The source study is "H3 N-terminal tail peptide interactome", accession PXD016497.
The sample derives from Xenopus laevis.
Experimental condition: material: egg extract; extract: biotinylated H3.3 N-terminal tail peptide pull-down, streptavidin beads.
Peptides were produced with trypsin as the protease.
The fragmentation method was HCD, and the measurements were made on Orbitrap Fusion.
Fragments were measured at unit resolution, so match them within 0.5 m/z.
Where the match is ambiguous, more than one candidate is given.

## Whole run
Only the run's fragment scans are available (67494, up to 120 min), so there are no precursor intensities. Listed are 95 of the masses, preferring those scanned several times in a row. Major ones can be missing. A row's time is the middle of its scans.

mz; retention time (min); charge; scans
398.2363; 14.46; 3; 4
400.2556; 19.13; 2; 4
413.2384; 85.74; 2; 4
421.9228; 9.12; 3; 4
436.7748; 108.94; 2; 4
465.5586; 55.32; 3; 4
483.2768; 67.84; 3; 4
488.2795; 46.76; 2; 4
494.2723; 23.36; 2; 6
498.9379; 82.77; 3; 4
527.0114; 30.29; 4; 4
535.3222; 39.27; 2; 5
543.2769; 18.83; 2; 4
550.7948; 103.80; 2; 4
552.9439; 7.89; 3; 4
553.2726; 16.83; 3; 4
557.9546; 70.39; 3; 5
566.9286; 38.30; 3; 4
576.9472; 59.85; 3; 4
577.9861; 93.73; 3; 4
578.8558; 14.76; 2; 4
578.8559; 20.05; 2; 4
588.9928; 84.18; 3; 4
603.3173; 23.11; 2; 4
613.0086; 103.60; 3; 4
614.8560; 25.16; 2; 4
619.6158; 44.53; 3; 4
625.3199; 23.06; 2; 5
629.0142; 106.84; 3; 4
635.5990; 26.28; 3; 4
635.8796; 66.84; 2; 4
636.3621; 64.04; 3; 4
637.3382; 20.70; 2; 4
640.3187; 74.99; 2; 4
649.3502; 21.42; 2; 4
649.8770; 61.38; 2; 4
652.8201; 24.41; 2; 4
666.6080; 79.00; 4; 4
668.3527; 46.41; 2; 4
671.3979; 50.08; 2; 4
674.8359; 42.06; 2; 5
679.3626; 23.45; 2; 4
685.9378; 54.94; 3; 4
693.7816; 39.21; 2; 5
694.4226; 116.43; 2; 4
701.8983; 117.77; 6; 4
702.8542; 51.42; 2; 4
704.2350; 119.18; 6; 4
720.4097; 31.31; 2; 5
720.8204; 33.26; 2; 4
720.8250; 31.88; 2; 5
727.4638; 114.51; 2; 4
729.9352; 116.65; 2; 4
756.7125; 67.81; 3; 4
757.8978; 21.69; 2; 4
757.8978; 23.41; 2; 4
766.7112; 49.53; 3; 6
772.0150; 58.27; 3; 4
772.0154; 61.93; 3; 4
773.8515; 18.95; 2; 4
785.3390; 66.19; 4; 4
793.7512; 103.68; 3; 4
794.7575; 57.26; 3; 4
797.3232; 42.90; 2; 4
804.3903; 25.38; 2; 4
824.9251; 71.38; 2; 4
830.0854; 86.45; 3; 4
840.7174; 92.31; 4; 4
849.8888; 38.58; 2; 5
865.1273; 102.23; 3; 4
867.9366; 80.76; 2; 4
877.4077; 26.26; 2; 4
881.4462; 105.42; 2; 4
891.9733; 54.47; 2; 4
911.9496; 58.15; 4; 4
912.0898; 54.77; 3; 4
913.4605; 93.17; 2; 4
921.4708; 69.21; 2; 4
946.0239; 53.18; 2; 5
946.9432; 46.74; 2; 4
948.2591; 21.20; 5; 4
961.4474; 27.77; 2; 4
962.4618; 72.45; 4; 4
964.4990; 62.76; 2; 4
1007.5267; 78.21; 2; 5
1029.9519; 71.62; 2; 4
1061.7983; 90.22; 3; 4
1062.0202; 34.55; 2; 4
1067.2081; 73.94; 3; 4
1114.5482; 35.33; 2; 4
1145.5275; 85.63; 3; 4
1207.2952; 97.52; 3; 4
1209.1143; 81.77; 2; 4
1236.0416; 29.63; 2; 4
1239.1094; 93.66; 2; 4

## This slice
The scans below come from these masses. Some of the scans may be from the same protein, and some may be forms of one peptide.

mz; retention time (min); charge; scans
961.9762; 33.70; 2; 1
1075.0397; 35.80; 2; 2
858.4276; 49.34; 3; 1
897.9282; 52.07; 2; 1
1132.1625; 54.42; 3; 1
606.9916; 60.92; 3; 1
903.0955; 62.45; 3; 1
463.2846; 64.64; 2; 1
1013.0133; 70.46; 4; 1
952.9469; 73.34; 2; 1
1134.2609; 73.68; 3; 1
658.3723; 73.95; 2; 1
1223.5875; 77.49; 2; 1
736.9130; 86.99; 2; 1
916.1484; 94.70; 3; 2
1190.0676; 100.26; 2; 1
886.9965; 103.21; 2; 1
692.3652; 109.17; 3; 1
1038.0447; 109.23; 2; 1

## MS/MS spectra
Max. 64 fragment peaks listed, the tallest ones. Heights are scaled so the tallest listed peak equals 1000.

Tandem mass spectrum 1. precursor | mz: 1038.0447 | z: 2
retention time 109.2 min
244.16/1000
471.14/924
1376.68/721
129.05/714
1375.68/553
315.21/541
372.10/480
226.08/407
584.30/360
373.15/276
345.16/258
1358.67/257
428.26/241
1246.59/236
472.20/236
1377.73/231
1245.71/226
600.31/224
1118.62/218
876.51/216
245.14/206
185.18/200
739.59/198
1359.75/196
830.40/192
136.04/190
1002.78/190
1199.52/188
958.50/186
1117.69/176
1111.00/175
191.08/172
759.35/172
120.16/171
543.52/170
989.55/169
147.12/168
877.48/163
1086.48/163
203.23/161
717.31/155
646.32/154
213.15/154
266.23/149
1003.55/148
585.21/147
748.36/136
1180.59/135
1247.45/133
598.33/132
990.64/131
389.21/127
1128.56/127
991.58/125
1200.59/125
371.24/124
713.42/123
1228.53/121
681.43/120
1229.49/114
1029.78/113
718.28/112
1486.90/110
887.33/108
Proposed peptides:
  APGFSEQLQQLYDAVIAPK - near certain
From: Non-homologous end-joining factor 1 (nhej1.S, A0A1L8ENT6)
Peak annotations: 120.16 -> imm(F); 129.05 -> y1-H2O; 136.04 -> imm(Y); 147.12 -> y1; 226.08 -> b3; 244.16 -> y2; 315.21 -> y3; 345.16 -> a4; 373.15 -> b4; 428.26 -> y4; 598.33 -> y6; 713.42 -> y7; 717.31 -> b7; 830.40 -> b8; 876.51 -> y8; 958.50 -> b9; 989.55 -> y9; 990.64 -> y9 iso1; 1002.78 -> y18 2+; 1086.48 -> b10; 1117.69 -> y10; 1199.52 -> b11; 1200.59 -> b11 iso1; 1245.71 -> y11; 1358.67 -> y12; 1359.75 -> y12 iso1; 1486.90 -> y13

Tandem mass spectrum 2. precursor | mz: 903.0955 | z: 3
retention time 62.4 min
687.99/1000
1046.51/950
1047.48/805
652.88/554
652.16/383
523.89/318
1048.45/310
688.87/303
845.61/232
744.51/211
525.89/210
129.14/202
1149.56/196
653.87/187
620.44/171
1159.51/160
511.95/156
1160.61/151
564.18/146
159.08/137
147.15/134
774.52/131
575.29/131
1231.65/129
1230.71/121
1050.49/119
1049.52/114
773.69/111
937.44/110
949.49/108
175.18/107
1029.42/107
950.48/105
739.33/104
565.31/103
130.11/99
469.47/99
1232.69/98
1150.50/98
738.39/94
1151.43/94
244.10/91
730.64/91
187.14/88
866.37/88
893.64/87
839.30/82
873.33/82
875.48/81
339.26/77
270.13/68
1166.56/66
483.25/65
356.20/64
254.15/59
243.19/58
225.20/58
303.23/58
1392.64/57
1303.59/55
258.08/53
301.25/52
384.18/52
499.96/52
Proposed peptides:
  QEDLKEMGDISSGMSSSIM(+15.99)QLYLK via the M+1 peak - long shot
  QEDLKEMGDISSGM(+15.99)SSSIMQLYLK via the M+1 peak - long shot
From: Nipped-B protein (nipbl.L, Q1XG42), if the peptide is right
Peak annotations, assuming the first: 129.14 -> y1-H2O; 147.15 -> y1; 243.19 -> y2-NH3; 258.08 -> b2; 356.20 -> b3-NH3; 523.89 -> b9 2+; 774.52 -> y14 2+; 839.30 -> b16-H2O 2+; 1029.42 -> b9-NH3; 1046.51 -> b9; 1047.48 -> b9 iso1; 1159.51 -> b10

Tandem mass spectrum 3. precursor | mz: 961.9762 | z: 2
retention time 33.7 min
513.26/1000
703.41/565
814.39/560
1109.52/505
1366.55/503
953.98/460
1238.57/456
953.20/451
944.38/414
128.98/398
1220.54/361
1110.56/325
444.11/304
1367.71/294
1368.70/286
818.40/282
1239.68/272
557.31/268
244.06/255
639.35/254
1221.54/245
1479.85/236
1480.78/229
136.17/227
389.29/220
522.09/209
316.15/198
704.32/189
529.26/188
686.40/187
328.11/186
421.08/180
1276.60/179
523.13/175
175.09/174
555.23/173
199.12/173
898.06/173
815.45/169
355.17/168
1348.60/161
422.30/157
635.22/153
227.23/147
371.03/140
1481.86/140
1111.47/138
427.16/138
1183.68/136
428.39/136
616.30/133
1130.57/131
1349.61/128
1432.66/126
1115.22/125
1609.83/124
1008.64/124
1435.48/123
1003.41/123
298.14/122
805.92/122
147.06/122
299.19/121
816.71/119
Proposed peptides:
  KDAEIQEYQDSGAVLTR - near certain
From: Non-homologous end-joining factor 1 (nhej1.S, A0A1L8ENT6)
Peak annotations: 136.17 -> imm(Y); 175.09 -> y1; 227.23 -> b2-NH3; 244.06 -> b2; 298.14 -> b3-NH3; 389.29 -> y3; 427.16 -> b4-NH3; 444.11 -> b4; 529.26 -> a5; 555.23 -> y10 2+; 557.31 -> b5; 616.30 -> y6; 686.40 -> y7-NH3; 703.41 -> y7; 704.32 -> y7 iso1; 814.39 -> b7; 815.45 -> b7 iso1; 818.40 -> y8; 898.06 -> y16 2+; 953.20 -> precursor-H2O 2+; 1109.52 -> y10; 1110.56 -> y10 iso1; 1220.54 -> b10; 1238.57 -> y11; 1239.68 -> y11 iso1; 1348.60 -> y12-H2O; 1366.55 -> y12; 1367.71 -> y12 iso1; 1435.48 -> b13; 1479.85 -> y13; 1480.78 -> y13 iso1

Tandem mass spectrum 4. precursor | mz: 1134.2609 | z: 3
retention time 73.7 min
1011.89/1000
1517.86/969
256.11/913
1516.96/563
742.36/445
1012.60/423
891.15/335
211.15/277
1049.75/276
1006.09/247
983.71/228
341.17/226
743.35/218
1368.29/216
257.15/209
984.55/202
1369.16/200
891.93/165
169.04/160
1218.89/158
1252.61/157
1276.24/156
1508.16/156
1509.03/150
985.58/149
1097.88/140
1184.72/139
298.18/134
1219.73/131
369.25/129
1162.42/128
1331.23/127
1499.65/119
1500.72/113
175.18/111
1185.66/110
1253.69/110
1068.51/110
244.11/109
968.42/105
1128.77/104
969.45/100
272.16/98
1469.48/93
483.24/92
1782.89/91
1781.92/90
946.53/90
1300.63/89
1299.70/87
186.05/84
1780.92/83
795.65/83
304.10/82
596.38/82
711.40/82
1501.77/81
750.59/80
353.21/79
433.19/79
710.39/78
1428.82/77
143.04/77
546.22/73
Proposed peptides:
  AALLPAEGQLNEEVGQPAIAEDTVNKPVIEER - near certain
From: Microtubule-associated protein (map4.S, A0A8J1L2M5)
Peak annotations: 143.04 -> b2; 175.18 -> y1; 256.11 -> b3; 304.10 -> y2; 341.17 -> a4; 369.25 -> b4; 433.19 -> y3; 546.22 -> y4; 742.36 -> y6; 743.35 -> y6 iso1; 750.59 -> y13 2+; 891.15 -> y16 2+; 983.71 -> y18 2+; 1011.89 -> y28 3+; 1097.88 -> y20 2+; 1162.42 -> y21 2+; 1184.72 -> y10; 1185.66 -> y10 iso1; 1218.89 -> y22 2+; 1299.70 -> y11; 1300.63 -> y11 iso1; 1368.29 -> y25 2+; 1428.82 -> y12; 1499.65 -> y13; 1500.72 -> y13 iso1; 1516.96 -> y28 2+; 1780.92 -> y16; 1781.92 -> y16 iso1

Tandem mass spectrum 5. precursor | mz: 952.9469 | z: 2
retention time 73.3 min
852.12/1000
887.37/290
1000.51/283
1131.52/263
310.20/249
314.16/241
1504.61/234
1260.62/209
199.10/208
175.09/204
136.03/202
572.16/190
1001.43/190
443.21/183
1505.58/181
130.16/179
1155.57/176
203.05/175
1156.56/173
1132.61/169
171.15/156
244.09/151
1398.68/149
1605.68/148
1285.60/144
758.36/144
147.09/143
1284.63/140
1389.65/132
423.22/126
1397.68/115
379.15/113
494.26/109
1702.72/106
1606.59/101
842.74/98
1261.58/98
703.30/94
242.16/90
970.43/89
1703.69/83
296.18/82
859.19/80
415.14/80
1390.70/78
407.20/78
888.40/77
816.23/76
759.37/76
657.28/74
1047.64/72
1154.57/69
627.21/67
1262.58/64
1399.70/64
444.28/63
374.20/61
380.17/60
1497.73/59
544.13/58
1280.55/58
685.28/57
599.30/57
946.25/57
Proposed peptides:
  TTPTDEEMLETYALYK - near certain
From: a variant or close relative of Acyl-CoA-binding domain-containing protein 5 (XELAEV_18044325mg, A0A974H3M6)
Peak annotations: 136.03 -> imm(Y); 147.09 -> y1; 175.09 -> a2; 203.05 -> b2; 310.20 -> y2; 423.22 -> y3; 494.26 -> y4; 627.21 -> b6-H2O; 657.28 -> y5; 758.36 -> y6; 759.37 -> y6 iso1; 852.12 -> y14 2+; 887.37 -> y7; 888.40 -> y7 iso1; 1000.51 -> y8; 1001.43 -> y8 iso1; 1131.52 -> y9; 1132.61 -> y9 iso1; 1260.62 -> y10; 1261.58 -> y10 iso1; 1389.65 -> y11; 1390.70 -> y11 iso1; 1504.61 -> y12; 1505.58 -> y12 iso1; 1605.68 -> y13; 1606.59 -> y13 iso1; 1702.72 -> y14; 1703.69 -> y14 iso1

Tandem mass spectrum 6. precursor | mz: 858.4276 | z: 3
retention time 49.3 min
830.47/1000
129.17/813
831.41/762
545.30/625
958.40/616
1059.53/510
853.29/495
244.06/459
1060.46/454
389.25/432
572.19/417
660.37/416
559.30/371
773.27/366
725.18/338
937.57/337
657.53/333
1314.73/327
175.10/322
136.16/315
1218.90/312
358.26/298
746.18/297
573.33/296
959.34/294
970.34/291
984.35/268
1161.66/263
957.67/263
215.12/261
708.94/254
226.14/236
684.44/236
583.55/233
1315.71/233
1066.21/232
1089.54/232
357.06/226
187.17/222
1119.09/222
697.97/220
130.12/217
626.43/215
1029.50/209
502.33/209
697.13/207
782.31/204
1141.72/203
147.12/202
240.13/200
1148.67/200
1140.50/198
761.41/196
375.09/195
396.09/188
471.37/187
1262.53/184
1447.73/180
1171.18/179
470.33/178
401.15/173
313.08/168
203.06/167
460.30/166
Proposed peptides:
  VDKGTAPLAGTDGETTTQGLDGLAER - near certain
From: Fructose-bisphosphate aldolase (LOC398623, Q7SYU2)
Peak annotations: 175.10 -> y1; 187.17 -> a2; 215.12 -> b2; 375.09 -> y3; 470.33 -> y4-H2O; 545.30 -> y5; 572.19 -> b6; 583.55 -> b13-H2O 2+; 660.37 -> y6; 773.27 -> y7; 782.31 -> b8 or y15 2+; 830.47 -> y8; 853.29 -> b9; 957.67 -> b20 2+; 958.40 -> y9; 959.34 -> y9 iso1; 1059.53 -> y10; 1171.18 -> y24-H2O 2+; 1447.73 -> y14

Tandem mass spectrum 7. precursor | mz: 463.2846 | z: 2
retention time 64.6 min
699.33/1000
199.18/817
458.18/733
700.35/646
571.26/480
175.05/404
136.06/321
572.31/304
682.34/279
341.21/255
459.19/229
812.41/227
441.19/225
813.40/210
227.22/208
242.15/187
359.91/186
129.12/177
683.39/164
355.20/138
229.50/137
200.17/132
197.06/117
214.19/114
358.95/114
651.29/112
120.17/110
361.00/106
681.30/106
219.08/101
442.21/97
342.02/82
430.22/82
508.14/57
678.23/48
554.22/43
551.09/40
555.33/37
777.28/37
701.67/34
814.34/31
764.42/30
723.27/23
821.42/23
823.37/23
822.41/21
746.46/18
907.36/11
Proposed peptides:
  LLQLPWR - near certain
From: Non-homologous end-joining factor 1 (nhej1.S, A0A1L8ENT6)
Peak annotations: 175.05 -> y1; 199.18 -> a2; 227.22 -> b2; 355.20 -> b3; 441.19 -> y3-NH3; 458.18 -> y3; 459.19 -> y3 iso1; 554.22 -> y4-NH3; 571.26 -> y4; 681.30 -> y5-H2O; 682.34 -> y5-NH3; 683.39 -> y5-NH3 iso1; 699.33 -> y5; 812.41 -> y6

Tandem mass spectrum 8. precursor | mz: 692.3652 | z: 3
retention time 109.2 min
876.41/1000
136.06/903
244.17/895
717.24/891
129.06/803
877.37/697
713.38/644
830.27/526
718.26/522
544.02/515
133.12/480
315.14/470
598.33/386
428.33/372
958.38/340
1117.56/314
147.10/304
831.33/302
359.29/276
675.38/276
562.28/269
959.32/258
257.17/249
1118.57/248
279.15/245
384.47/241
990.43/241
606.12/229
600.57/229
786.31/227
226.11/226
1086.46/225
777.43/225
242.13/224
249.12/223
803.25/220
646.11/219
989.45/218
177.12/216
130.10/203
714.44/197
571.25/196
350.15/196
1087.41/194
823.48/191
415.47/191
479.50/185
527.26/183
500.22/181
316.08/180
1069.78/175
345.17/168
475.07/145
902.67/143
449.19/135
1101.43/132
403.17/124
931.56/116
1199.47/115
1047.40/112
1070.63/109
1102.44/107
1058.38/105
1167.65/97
Same neutral mass as scan 1, at another charge and at about the same time. Shared peaks include that scan's y2, y3, y4, y6, y7, y8, y9 and y10.
Proposed peptides:
  APGFSEQLQQLYDAVIAPK - near certain
From: Non-homologous end-joining factor 1 (nhej1.S, A0A1L8ENT6)
Peak annotations: 129.06 -> y1-H2O; 136.06 -> imm(Y); 147.10 -> y1; 226.11 -> b3 or y2-H2O; 244.17 -> y2; 315.14 -> y3; 345.17 -> a4; 359.29 -> b7 2+; 428.33 -> y4; 527.26 -> y5; 544.02 -> b10 2+; 571.25 -> b6-H2O; 598.33 -> y6; 600.57 -> b11 2+; 713.38 -> y7; 714.44 -> y7 iso1; 717.24 -> b7; 718.26 -> b7 iso1; 830.27 -> b8; 831.33 -> b8 iso1; 876.41 -> y8; 877.37 -> y8 iso1; 958.38 -> b9; 959.32 -> b9 iso1; 989.45 -> y9; 1086.46 -> b10; 1087.41 -> b10 iso1; 1117.56 -> y10; 1118.57 -> y10 iso1; 1199.47 -> b11

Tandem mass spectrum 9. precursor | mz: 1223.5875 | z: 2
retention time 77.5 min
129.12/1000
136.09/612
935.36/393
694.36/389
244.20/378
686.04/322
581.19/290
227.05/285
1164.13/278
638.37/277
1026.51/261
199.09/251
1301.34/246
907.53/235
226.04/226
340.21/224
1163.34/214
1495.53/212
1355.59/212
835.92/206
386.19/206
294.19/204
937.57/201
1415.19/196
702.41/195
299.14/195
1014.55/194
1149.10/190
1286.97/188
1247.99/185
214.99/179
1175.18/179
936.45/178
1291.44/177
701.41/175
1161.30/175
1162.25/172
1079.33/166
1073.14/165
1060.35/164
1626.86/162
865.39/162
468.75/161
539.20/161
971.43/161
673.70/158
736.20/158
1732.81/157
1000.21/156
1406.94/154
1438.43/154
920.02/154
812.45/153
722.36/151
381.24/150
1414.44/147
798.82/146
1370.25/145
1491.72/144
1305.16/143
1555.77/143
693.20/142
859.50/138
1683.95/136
Proposed peptides: unidentified

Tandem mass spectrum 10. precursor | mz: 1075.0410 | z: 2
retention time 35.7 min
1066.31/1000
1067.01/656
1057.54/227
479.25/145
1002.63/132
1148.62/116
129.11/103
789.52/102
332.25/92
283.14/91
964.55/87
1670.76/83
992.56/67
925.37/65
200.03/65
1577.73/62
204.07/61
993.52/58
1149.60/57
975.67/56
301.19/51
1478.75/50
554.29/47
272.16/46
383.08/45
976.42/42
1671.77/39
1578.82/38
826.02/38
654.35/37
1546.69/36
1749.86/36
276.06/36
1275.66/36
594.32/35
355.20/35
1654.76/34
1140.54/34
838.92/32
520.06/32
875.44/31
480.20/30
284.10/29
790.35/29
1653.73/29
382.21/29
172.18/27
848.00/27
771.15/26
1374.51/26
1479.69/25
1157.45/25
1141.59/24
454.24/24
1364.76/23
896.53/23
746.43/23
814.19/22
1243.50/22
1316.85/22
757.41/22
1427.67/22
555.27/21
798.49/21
Proposed peptides:
  QATVGDVNTDRPGMLDFKGK - near certain
From: Acyl-CoA-binding domain-containing protein 5 (XELAEV_18044325mg, A0A974H3M6)
Peak annotations: 129.11 -> y1-H2O; 172.18 -> a2; 200.03 -> b2; 204.07 -> y2; 283.14 -> b3-H2O; 301.19 -> b3; 332.25 -> y3; 382.21 -> b4-H2O; 383.08 -> b4-NH3; 479.25 -> y4; 480.20 -> y4 iso1; 554.29 -> b6-H2O; 594.32 -> y5; 654.35 -> b7-NH3; 757.41 -> a8; 789.52 -> y14 2+; 875.44 -> y16 2+; 964.55 -> b18-H2O 2+; 992.56 -> y9; 1066.31 -> precursor-H2O 2+; 1067.01 -> precursor-NH3 2+; 1140.54 -> b11-NH3; 1141.59 -> b11-NH3 iso1; 1148.62 -> y10; 1149.60 -> y10 iso1; 1157.45 -> b11; 1364.76 -> y12; 1478.75 -> y13; 1479.69 -> y13 iso1; 1577.73 -> y14; 1578.82 -> y14 iso1; 1653.73 -> b16-NH3; 1654.76 -> b16-NH3 iso1; 1670.76 -> b16; 1671.77 -> b16 iso1; 1749.86 -> y16

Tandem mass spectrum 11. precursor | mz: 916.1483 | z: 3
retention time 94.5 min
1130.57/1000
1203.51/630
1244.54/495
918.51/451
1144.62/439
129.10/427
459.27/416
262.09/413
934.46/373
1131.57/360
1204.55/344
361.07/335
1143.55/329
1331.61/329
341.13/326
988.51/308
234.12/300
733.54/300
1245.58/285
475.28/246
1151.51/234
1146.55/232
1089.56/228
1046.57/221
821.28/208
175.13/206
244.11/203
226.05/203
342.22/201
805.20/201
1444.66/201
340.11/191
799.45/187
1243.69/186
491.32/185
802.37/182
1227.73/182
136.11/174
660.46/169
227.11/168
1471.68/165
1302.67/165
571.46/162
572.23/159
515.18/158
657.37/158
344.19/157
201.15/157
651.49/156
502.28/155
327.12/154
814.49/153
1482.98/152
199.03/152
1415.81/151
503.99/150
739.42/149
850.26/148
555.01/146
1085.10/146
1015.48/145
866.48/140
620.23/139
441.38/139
Proposed peptides:
  IKESIDLFDQLLQGGTAPSLETTNR - near certain
From: Small ribosomal subunit protein mS39 (ptcd3, Q32N55)
Peak annotations: 175.13 -> y1; 344.19 -> b6 2+; 459.27 -> y8 2+; 491.32 -> y4; 571.46 -> b5; 620.23 -> y5; 657.37 -> y13-H2O 2+; 733.54 -> y6; 799.45 -> b7; 802.37 -> y7-H2O; 918.51 -> a8; 988.51 -> y9; 1089.56 -> y10; 1146.55 -> y11; 1203.51 -> y12; 1204.55 -> y12 iso1; 1302.67 -> b11; 1331.61 -> y13; 1415.81 -> b12; 1444.66 -> y14

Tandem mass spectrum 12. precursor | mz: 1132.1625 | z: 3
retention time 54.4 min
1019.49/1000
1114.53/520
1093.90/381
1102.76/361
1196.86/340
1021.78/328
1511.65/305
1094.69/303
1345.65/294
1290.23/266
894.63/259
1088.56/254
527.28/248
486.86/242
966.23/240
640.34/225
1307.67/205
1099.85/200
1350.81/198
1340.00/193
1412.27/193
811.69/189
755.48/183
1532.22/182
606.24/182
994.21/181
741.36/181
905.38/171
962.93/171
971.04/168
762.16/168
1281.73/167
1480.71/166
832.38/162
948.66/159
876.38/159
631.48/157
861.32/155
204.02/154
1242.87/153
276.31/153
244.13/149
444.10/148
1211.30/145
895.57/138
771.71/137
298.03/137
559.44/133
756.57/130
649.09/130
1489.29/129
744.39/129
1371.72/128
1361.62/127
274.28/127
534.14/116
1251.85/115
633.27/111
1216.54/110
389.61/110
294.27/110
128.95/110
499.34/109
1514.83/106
Proposed peptides: not identified

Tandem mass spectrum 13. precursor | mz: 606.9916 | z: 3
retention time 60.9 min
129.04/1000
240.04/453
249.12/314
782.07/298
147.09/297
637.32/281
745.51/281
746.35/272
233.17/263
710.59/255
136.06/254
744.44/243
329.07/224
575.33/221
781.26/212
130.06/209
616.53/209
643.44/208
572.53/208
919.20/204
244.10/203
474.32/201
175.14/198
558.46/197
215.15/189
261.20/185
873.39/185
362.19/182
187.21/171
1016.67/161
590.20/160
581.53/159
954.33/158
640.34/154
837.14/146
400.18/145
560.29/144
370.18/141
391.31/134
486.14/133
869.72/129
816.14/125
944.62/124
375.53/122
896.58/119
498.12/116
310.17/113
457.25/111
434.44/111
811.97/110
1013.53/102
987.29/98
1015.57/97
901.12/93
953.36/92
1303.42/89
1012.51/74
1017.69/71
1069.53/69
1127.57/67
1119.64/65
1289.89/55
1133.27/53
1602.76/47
Proposed peptides:
  (+42.01)-SQAAFEKAAEEVKQLK - near certain
From: Acyl-CoA-binding domain-containing protein 5 (XELAEV_18044325mg, A0A974H3M6)
Peak annotations: 129.04 -> y1-H2O; 147.09 -> y1; 240.04 -> b2-H2O; 329.07 -> b3; 370.18 -> y3-H2O; 400.18 -> b4; 572.53 -> y10 2+; 637.32 -> y11 2+; 643.44 -> b12-H2O 2+; 710.59 -> y12 2+; 744.44 -> y6; 781.26 -> y14 2+; 837.14 -> b15 2+; 873.39 -> y7; 944.62 -> y8; 1015.57 -> y9; 1303.42 -> b12

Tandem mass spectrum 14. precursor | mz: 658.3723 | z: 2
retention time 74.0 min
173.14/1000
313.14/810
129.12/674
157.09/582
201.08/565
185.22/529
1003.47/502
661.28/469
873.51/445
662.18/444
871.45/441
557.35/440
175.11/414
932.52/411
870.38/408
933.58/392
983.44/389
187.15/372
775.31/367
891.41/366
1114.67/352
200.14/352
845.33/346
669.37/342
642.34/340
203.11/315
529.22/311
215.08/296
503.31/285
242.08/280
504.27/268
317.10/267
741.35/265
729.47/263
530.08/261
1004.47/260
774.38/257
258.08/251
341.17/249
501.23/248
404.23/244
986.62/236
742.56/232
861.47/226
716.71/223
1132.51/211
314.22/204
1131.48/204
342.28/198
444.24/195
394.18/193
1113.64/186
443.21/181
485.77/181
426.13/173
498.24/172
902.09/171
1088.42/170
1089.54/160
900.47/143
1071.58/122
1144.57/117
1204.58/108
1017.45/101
Proposed peptides:
  ALQASALSAWLGK - near certain
From: Fructose-bisphosphate aldolase (LOC398623, Q7SYU2)
Peak annotations: 129.12 -> y1-H2O; 157.09 -> a2; 185.22 -> b2; 313.14 -> b3; 317.10 -> y3; 443.21 -> a5; 503.31 -> y4; 661.28 -> y6; 774.38 -> y7; 845.33 -> y8; 932.52 -> y9; 1003.47 -> y10; 1004.47 -> y10 iso1; 1113.64 -> y11-H2O; 1131.48 -> y11

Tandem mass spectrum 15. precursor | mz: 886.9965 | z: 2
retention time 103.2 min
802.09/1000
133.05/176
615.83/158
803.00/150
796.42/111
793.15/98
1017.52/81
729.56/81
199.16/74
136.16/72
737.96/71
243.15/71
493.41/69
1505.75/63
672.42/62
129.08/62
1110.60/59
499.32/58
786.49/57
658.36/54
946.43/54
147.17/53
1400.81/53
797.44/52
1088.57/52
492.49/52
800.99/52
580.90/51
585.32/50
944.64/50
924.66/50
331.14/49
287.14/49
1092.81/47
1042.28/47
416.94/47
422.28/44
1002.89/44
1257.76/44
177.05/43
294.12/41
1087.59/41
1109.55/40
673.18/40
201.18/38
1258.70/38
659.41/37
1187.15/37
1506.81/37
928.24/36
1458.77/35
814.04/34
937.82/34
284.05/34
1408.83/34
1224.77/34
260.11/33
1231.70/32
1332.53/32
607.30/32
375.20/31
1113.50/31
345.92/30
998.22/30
Proposed peptides:
  QMLAEVVDTKVDAILK - likely
From: Uncharacterized protein XB5964984.L isoform X1 (XB5964984.L, A0A8J1MQN8), if the peptide is right
Peak annotations: 129.08 -> y1-H2O; 147.17 -> y1; 658.36 -> y6; 672.42 -> b6; 786.49 -> y7; 1087.59 -> a10

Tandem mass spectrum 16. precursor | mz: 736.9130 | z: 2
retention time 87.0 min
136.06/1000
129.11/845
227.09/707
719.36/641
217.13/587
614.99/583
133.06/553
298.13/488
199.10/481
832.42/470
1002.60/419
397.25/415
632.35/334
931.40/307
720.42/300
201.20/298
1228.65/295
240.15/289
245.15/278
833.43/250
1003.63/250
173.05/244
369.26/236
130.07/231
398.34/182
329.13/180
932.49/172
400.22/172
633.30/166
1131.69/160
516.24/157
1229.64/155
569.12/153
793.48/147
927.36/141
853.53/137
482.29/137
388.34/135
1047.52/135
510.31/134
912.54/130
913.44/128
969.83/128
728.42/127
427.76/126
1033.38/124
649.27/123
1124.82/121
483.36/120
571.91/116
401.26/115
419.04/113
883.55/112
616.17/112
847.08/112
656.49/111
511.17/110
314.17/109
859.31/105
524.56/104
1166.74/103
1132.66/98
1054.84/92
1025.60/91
Proposed peptides:
  MLPEAVISPFAIGK - near certain
From: Putative ATP-dependent RNA helicase DHX57 (dhx57.L, A0A1L8G7N6)
Peak annotations: 129.11 -> y1-H2O; 217.13 -> a2; 227.09 -> b2-H2O; 245.15 -> b2; 314.17 -> a3; 388.34 -> y4; 614.99 -> y12 2+; 632.35 -> y6; 633.30 -> y6 iso1; 719.36 -> y7; 720.42 -> y7 iso1; 832.42 -> y8; 833.43 -> y8 iso1; 931.40 -> y9; 932.49 -> y9 iso1; 1002.60 -> y10; 1003.63 -> y10 iso1; 1131.69 -> y11; 1132.66 -> y11 iso1; 1228.65 -> y12; 1229.64 -> y12 iso1

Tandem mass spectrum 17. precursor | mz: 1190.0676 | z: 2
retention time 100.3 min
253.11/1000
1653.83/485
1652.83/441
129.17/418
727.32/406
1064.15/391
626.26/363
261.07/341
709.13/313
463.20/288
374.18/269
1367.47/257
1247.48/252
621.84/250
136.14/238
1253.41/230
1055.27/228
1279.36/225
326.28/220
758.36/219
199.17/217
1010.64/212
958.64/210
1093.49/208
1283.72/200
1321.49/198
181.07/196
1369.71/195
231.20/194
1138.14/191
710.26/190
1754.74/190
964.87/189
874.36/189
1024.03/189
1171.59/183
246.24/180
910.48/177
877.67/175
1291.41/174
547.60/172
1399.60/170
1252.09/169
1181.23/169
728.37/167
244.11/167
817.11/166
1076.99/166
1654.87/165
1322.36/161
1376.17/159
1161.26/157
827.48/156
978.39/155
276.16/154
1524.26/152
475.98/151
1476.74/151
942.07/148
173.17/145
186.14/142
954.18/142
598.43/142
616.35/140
Proposed peptides:
  HDPLYTPADTMVQYMELLNK - near certain
From: Mediator of RNA polymerase II transcription subunit 20 (med20, Q6NTV8)
Peak annotations: 129.17 -> y1-H2O; 136.14 -> imm(Y); 244.11 -> y2-NH3; 253.11 -> b2; 261.07 -> y2; 374.18 -> y3; 463.20 -> b4; 616.35 -> y5; 621.84 -> b11 2+; 626.26 -> b5; 727.32 -> b6; 728.37 -> b6 iso1; 877.67 -> y15 2+; 910.48 -> y7; 1064.15 -> y18 2+; 1093.49 -> b10-H2O; 1181.23 -> precursor-H2O 2+; 1369.71 -> y11; 1652.83 -> y14; 1653.83 -> y14 iso1

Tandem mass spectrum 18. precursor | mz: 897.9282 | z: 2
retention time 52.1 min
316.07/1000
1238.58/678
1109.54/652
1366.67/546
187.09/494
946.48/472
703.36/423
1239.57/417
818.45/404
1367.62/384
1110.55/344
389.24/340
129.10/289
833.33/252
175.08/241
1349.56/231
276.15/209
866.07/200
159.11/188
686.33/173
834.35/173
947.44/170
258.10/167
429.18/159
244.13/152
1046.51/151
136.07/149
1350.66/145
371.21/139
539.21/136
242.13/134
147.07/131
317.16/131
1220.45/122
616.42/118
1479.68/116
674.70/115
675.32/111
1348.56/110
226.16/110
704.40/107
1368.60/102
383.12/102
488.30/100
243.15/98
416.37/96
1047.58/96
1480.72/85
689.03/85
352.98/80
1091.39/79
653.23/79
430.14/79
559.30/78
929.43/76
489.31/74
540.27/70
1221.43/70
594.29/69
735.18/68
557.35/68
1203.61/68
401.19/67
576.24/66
Against scan 3, this peptide measures about 128.10 Da lighter. Shared peaks include scan 3's y3, y6, y7, y8, y10, y11, y12 and y13. Shifted by that mass: that scan's b4 to 316.07 (b3 here), b5 to 429.18 (b4 here), b7 to 686.33 (b6 here).
Proposed peptides:
  DAEIQEYQDSGAVLTR - near certain
From: Non-homologous end-joining factor 1 (nhej1.S, A0A1L8ENT6)
Peak annotations: 136.07 -> imm(Y); 159.11 -> a2; 175.08 -> y1; 187.09 -> b2; 258.10 -> y2-H2O; 276.15 -> y2; 316.07 -> b3; 371.21 -> y3-H2O; 389.24 -> y3; 401.19 -> a4; 429.18 -> b4; 488.30 -> y4; 539.21 -> b5-H2O; 557.35 -> b5; 559.30 -> y5; 616.42 -> y6; 686.33 -> b6; 703.36 -> y7; 704.40 -> y7 iso1; 818.45 -> y8; 929.43 -> y9-NH3; 946.48 -> y9; 947.44 -> y9 iso1; 1091.39 -> y10-H2O; 1109.54 -> y10; 1110.55 -> y10 iso1; 1238.58 -> y11; 1239.57 -> y11 iso1; 1348.56 -> y12-H2O; 1349.56 -> y12-NH3; 1350.66 -> y12-NH3 iso1; 1366.67 -> y12; 1367.62 -> y12 iso1; 1479.68 -> y13; 1480.72 -> y13 iso1

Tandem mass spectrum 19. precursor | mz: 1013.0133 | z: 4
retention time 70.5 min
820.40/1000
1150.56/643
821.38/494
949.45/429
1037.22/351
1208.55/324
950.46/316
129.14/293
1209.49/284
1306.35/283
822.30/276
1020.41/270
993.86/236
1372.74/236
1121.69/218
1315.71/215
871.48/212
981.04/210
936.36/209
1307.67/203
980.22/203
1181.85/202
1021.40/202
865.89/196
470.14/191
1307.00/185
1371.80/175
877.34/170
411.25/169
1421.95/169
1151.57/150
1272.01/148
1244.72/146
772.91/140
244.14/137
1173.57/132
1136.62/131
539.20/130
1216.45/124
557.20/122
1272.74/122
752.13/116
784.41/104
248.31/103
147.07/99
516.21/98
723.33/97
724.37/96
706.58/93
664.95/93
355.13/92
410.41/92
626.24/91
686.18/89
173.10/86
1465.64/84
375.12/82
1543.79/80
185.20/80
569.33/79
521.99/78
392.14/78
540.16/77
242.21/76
Proposed peptides:
  AKPYNPIITSNETLKLSDSPEQDSLVSTAEPPSFSASK - near certain
From: U5 small nuclear ribonucleoprotein TSSC4 (XELAEV_18024349mg, A0A974HKU2)
Peak annotations: 129.14 -> y1-H2O; 147.07 -> y1; 375.12 -> y4-NH3; 392.14 -> y4; 539.20 -> y5; 557.20 -> b5-NH3; 626.24 -> y6; 664.95 -> b12 2+; 723.33 -> y7; 784.41 -> b7; 820.40 -> y8; 821.38 -> y8 iso1; 877.34 -> b24 3+; 949.45 -> y9; 950.46 -> y9 iso1; 993.86 -> b18 2+; 1020.41 -> y10; 1021.40 -> y10 iso1; 1037.22 -> b19 2+; 1150.56 -> b21 2+; 1208.55 -> y12; 1209.49 -> y12 iso1; 1272.74 -> b36 3+; 1306.35 -> b24-H2O 2+; 1307.67 -> y13; 1371.80 -> b25 2+

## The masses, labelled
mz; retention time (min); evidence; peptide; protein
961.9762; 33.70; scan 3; KDAEIQEYQDSGAVLTR; nhej1.S
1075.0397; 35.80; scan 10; QATVGDVNTDRPGMLDFKGK; Acyl-CoA-binding domain-containing protein 5 (A0A974H3M6)
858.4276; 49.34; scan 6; VDKGTAPLAGTDGETTTQGLDGLAER; Fructose-bisphosphate aldolase (Q7SYU2)
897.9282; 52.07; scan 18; DAEIQEYQDSGAVLTR; nhej1.S
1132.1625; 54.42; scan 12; unknown; -
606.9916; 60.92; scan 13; (+42.01)-SQAAFEKAAEEVKQLK; Acyl-CoA-binding domain-containing protein 5 (A0A974H3M6)
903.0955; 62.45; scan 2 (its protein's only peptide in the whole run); QEDLKEMGDISSGMSSSIM(+15.99)QLYLK via the M+1 peak (only a guess); nipbl.L, if the peptide is right (rests on one peptide)
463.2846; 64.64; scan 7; LLQLPWR; nhej1.S
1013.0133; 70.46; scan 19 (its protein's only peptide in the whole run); AKPYNPIITSNETLKLSDSPEQDSLVSTAEPPSFSASK; U5 small nuclear ribonucleoprotein TSSC4 (A0A974HKU2) (rests on one peptide)
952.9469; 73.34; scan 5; TTPTDEEMLETYALYK; a variant or close relative of Acyl-CoA-binding domain-containing protein 5 (A0A974H3M6)
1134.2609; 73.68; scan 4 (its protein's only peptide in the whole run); AALLPAEGQLNEEVGQPAIAEDTVNKPVIEER; map4.S (rests on one peptide)
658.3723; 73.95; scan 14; ALQASALSAWLGK; Fructose-bisphosphate aldolase (Q7SYU2)
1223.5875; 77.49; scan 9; unknown; -
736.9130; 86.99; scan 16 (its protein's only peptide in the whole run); MLPEAVISPFAIGK; dhx57.L (rests on one peptide)
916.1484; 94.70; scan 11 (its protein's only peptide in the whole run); IKESIDLFDQLLQGGTAPSLETTNR; ptcd3 (rests on one peptide)
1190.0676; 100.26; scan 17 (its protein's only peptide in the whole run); HDPLYTPADTMVQYMELLNK; med20 (rests on one peptide)
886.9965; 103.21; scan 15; QMLAEVVDTKVDAILK (uncertain); Uncharacterized protein XB5964984.L isoform X1 (A0A8J1MQN8), if the peptide is right
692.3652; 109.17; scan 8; APGFSEQLQQLYDAVIAPK; nhej1.S
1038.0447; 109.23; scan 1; APGFSEQLQQLYDAVIAPK; nhej1.S

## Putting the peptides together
- Scans 1, 3, 7, 8 and 18: 4 peptides of Non-homologous end-joining factor 1 (nhej1.S, A0A1L8ENT6). These scans cover residues 5-11, 156-172 and 203-221 of its 297 residues.
- Scans 5, 10 and 13: 3 peptides of Acyl-CoA-binding domain-containing protein 5 (XELAEV_18044325mg, A0A974H3M6) or of its close relatives.
- Scans 6 and 14: 2 peptides of Fructose-bisphosphate aldolase (LOC398623, Q7SYU2). These scans cover residues 127-152 and 323-335 of its 382 residues.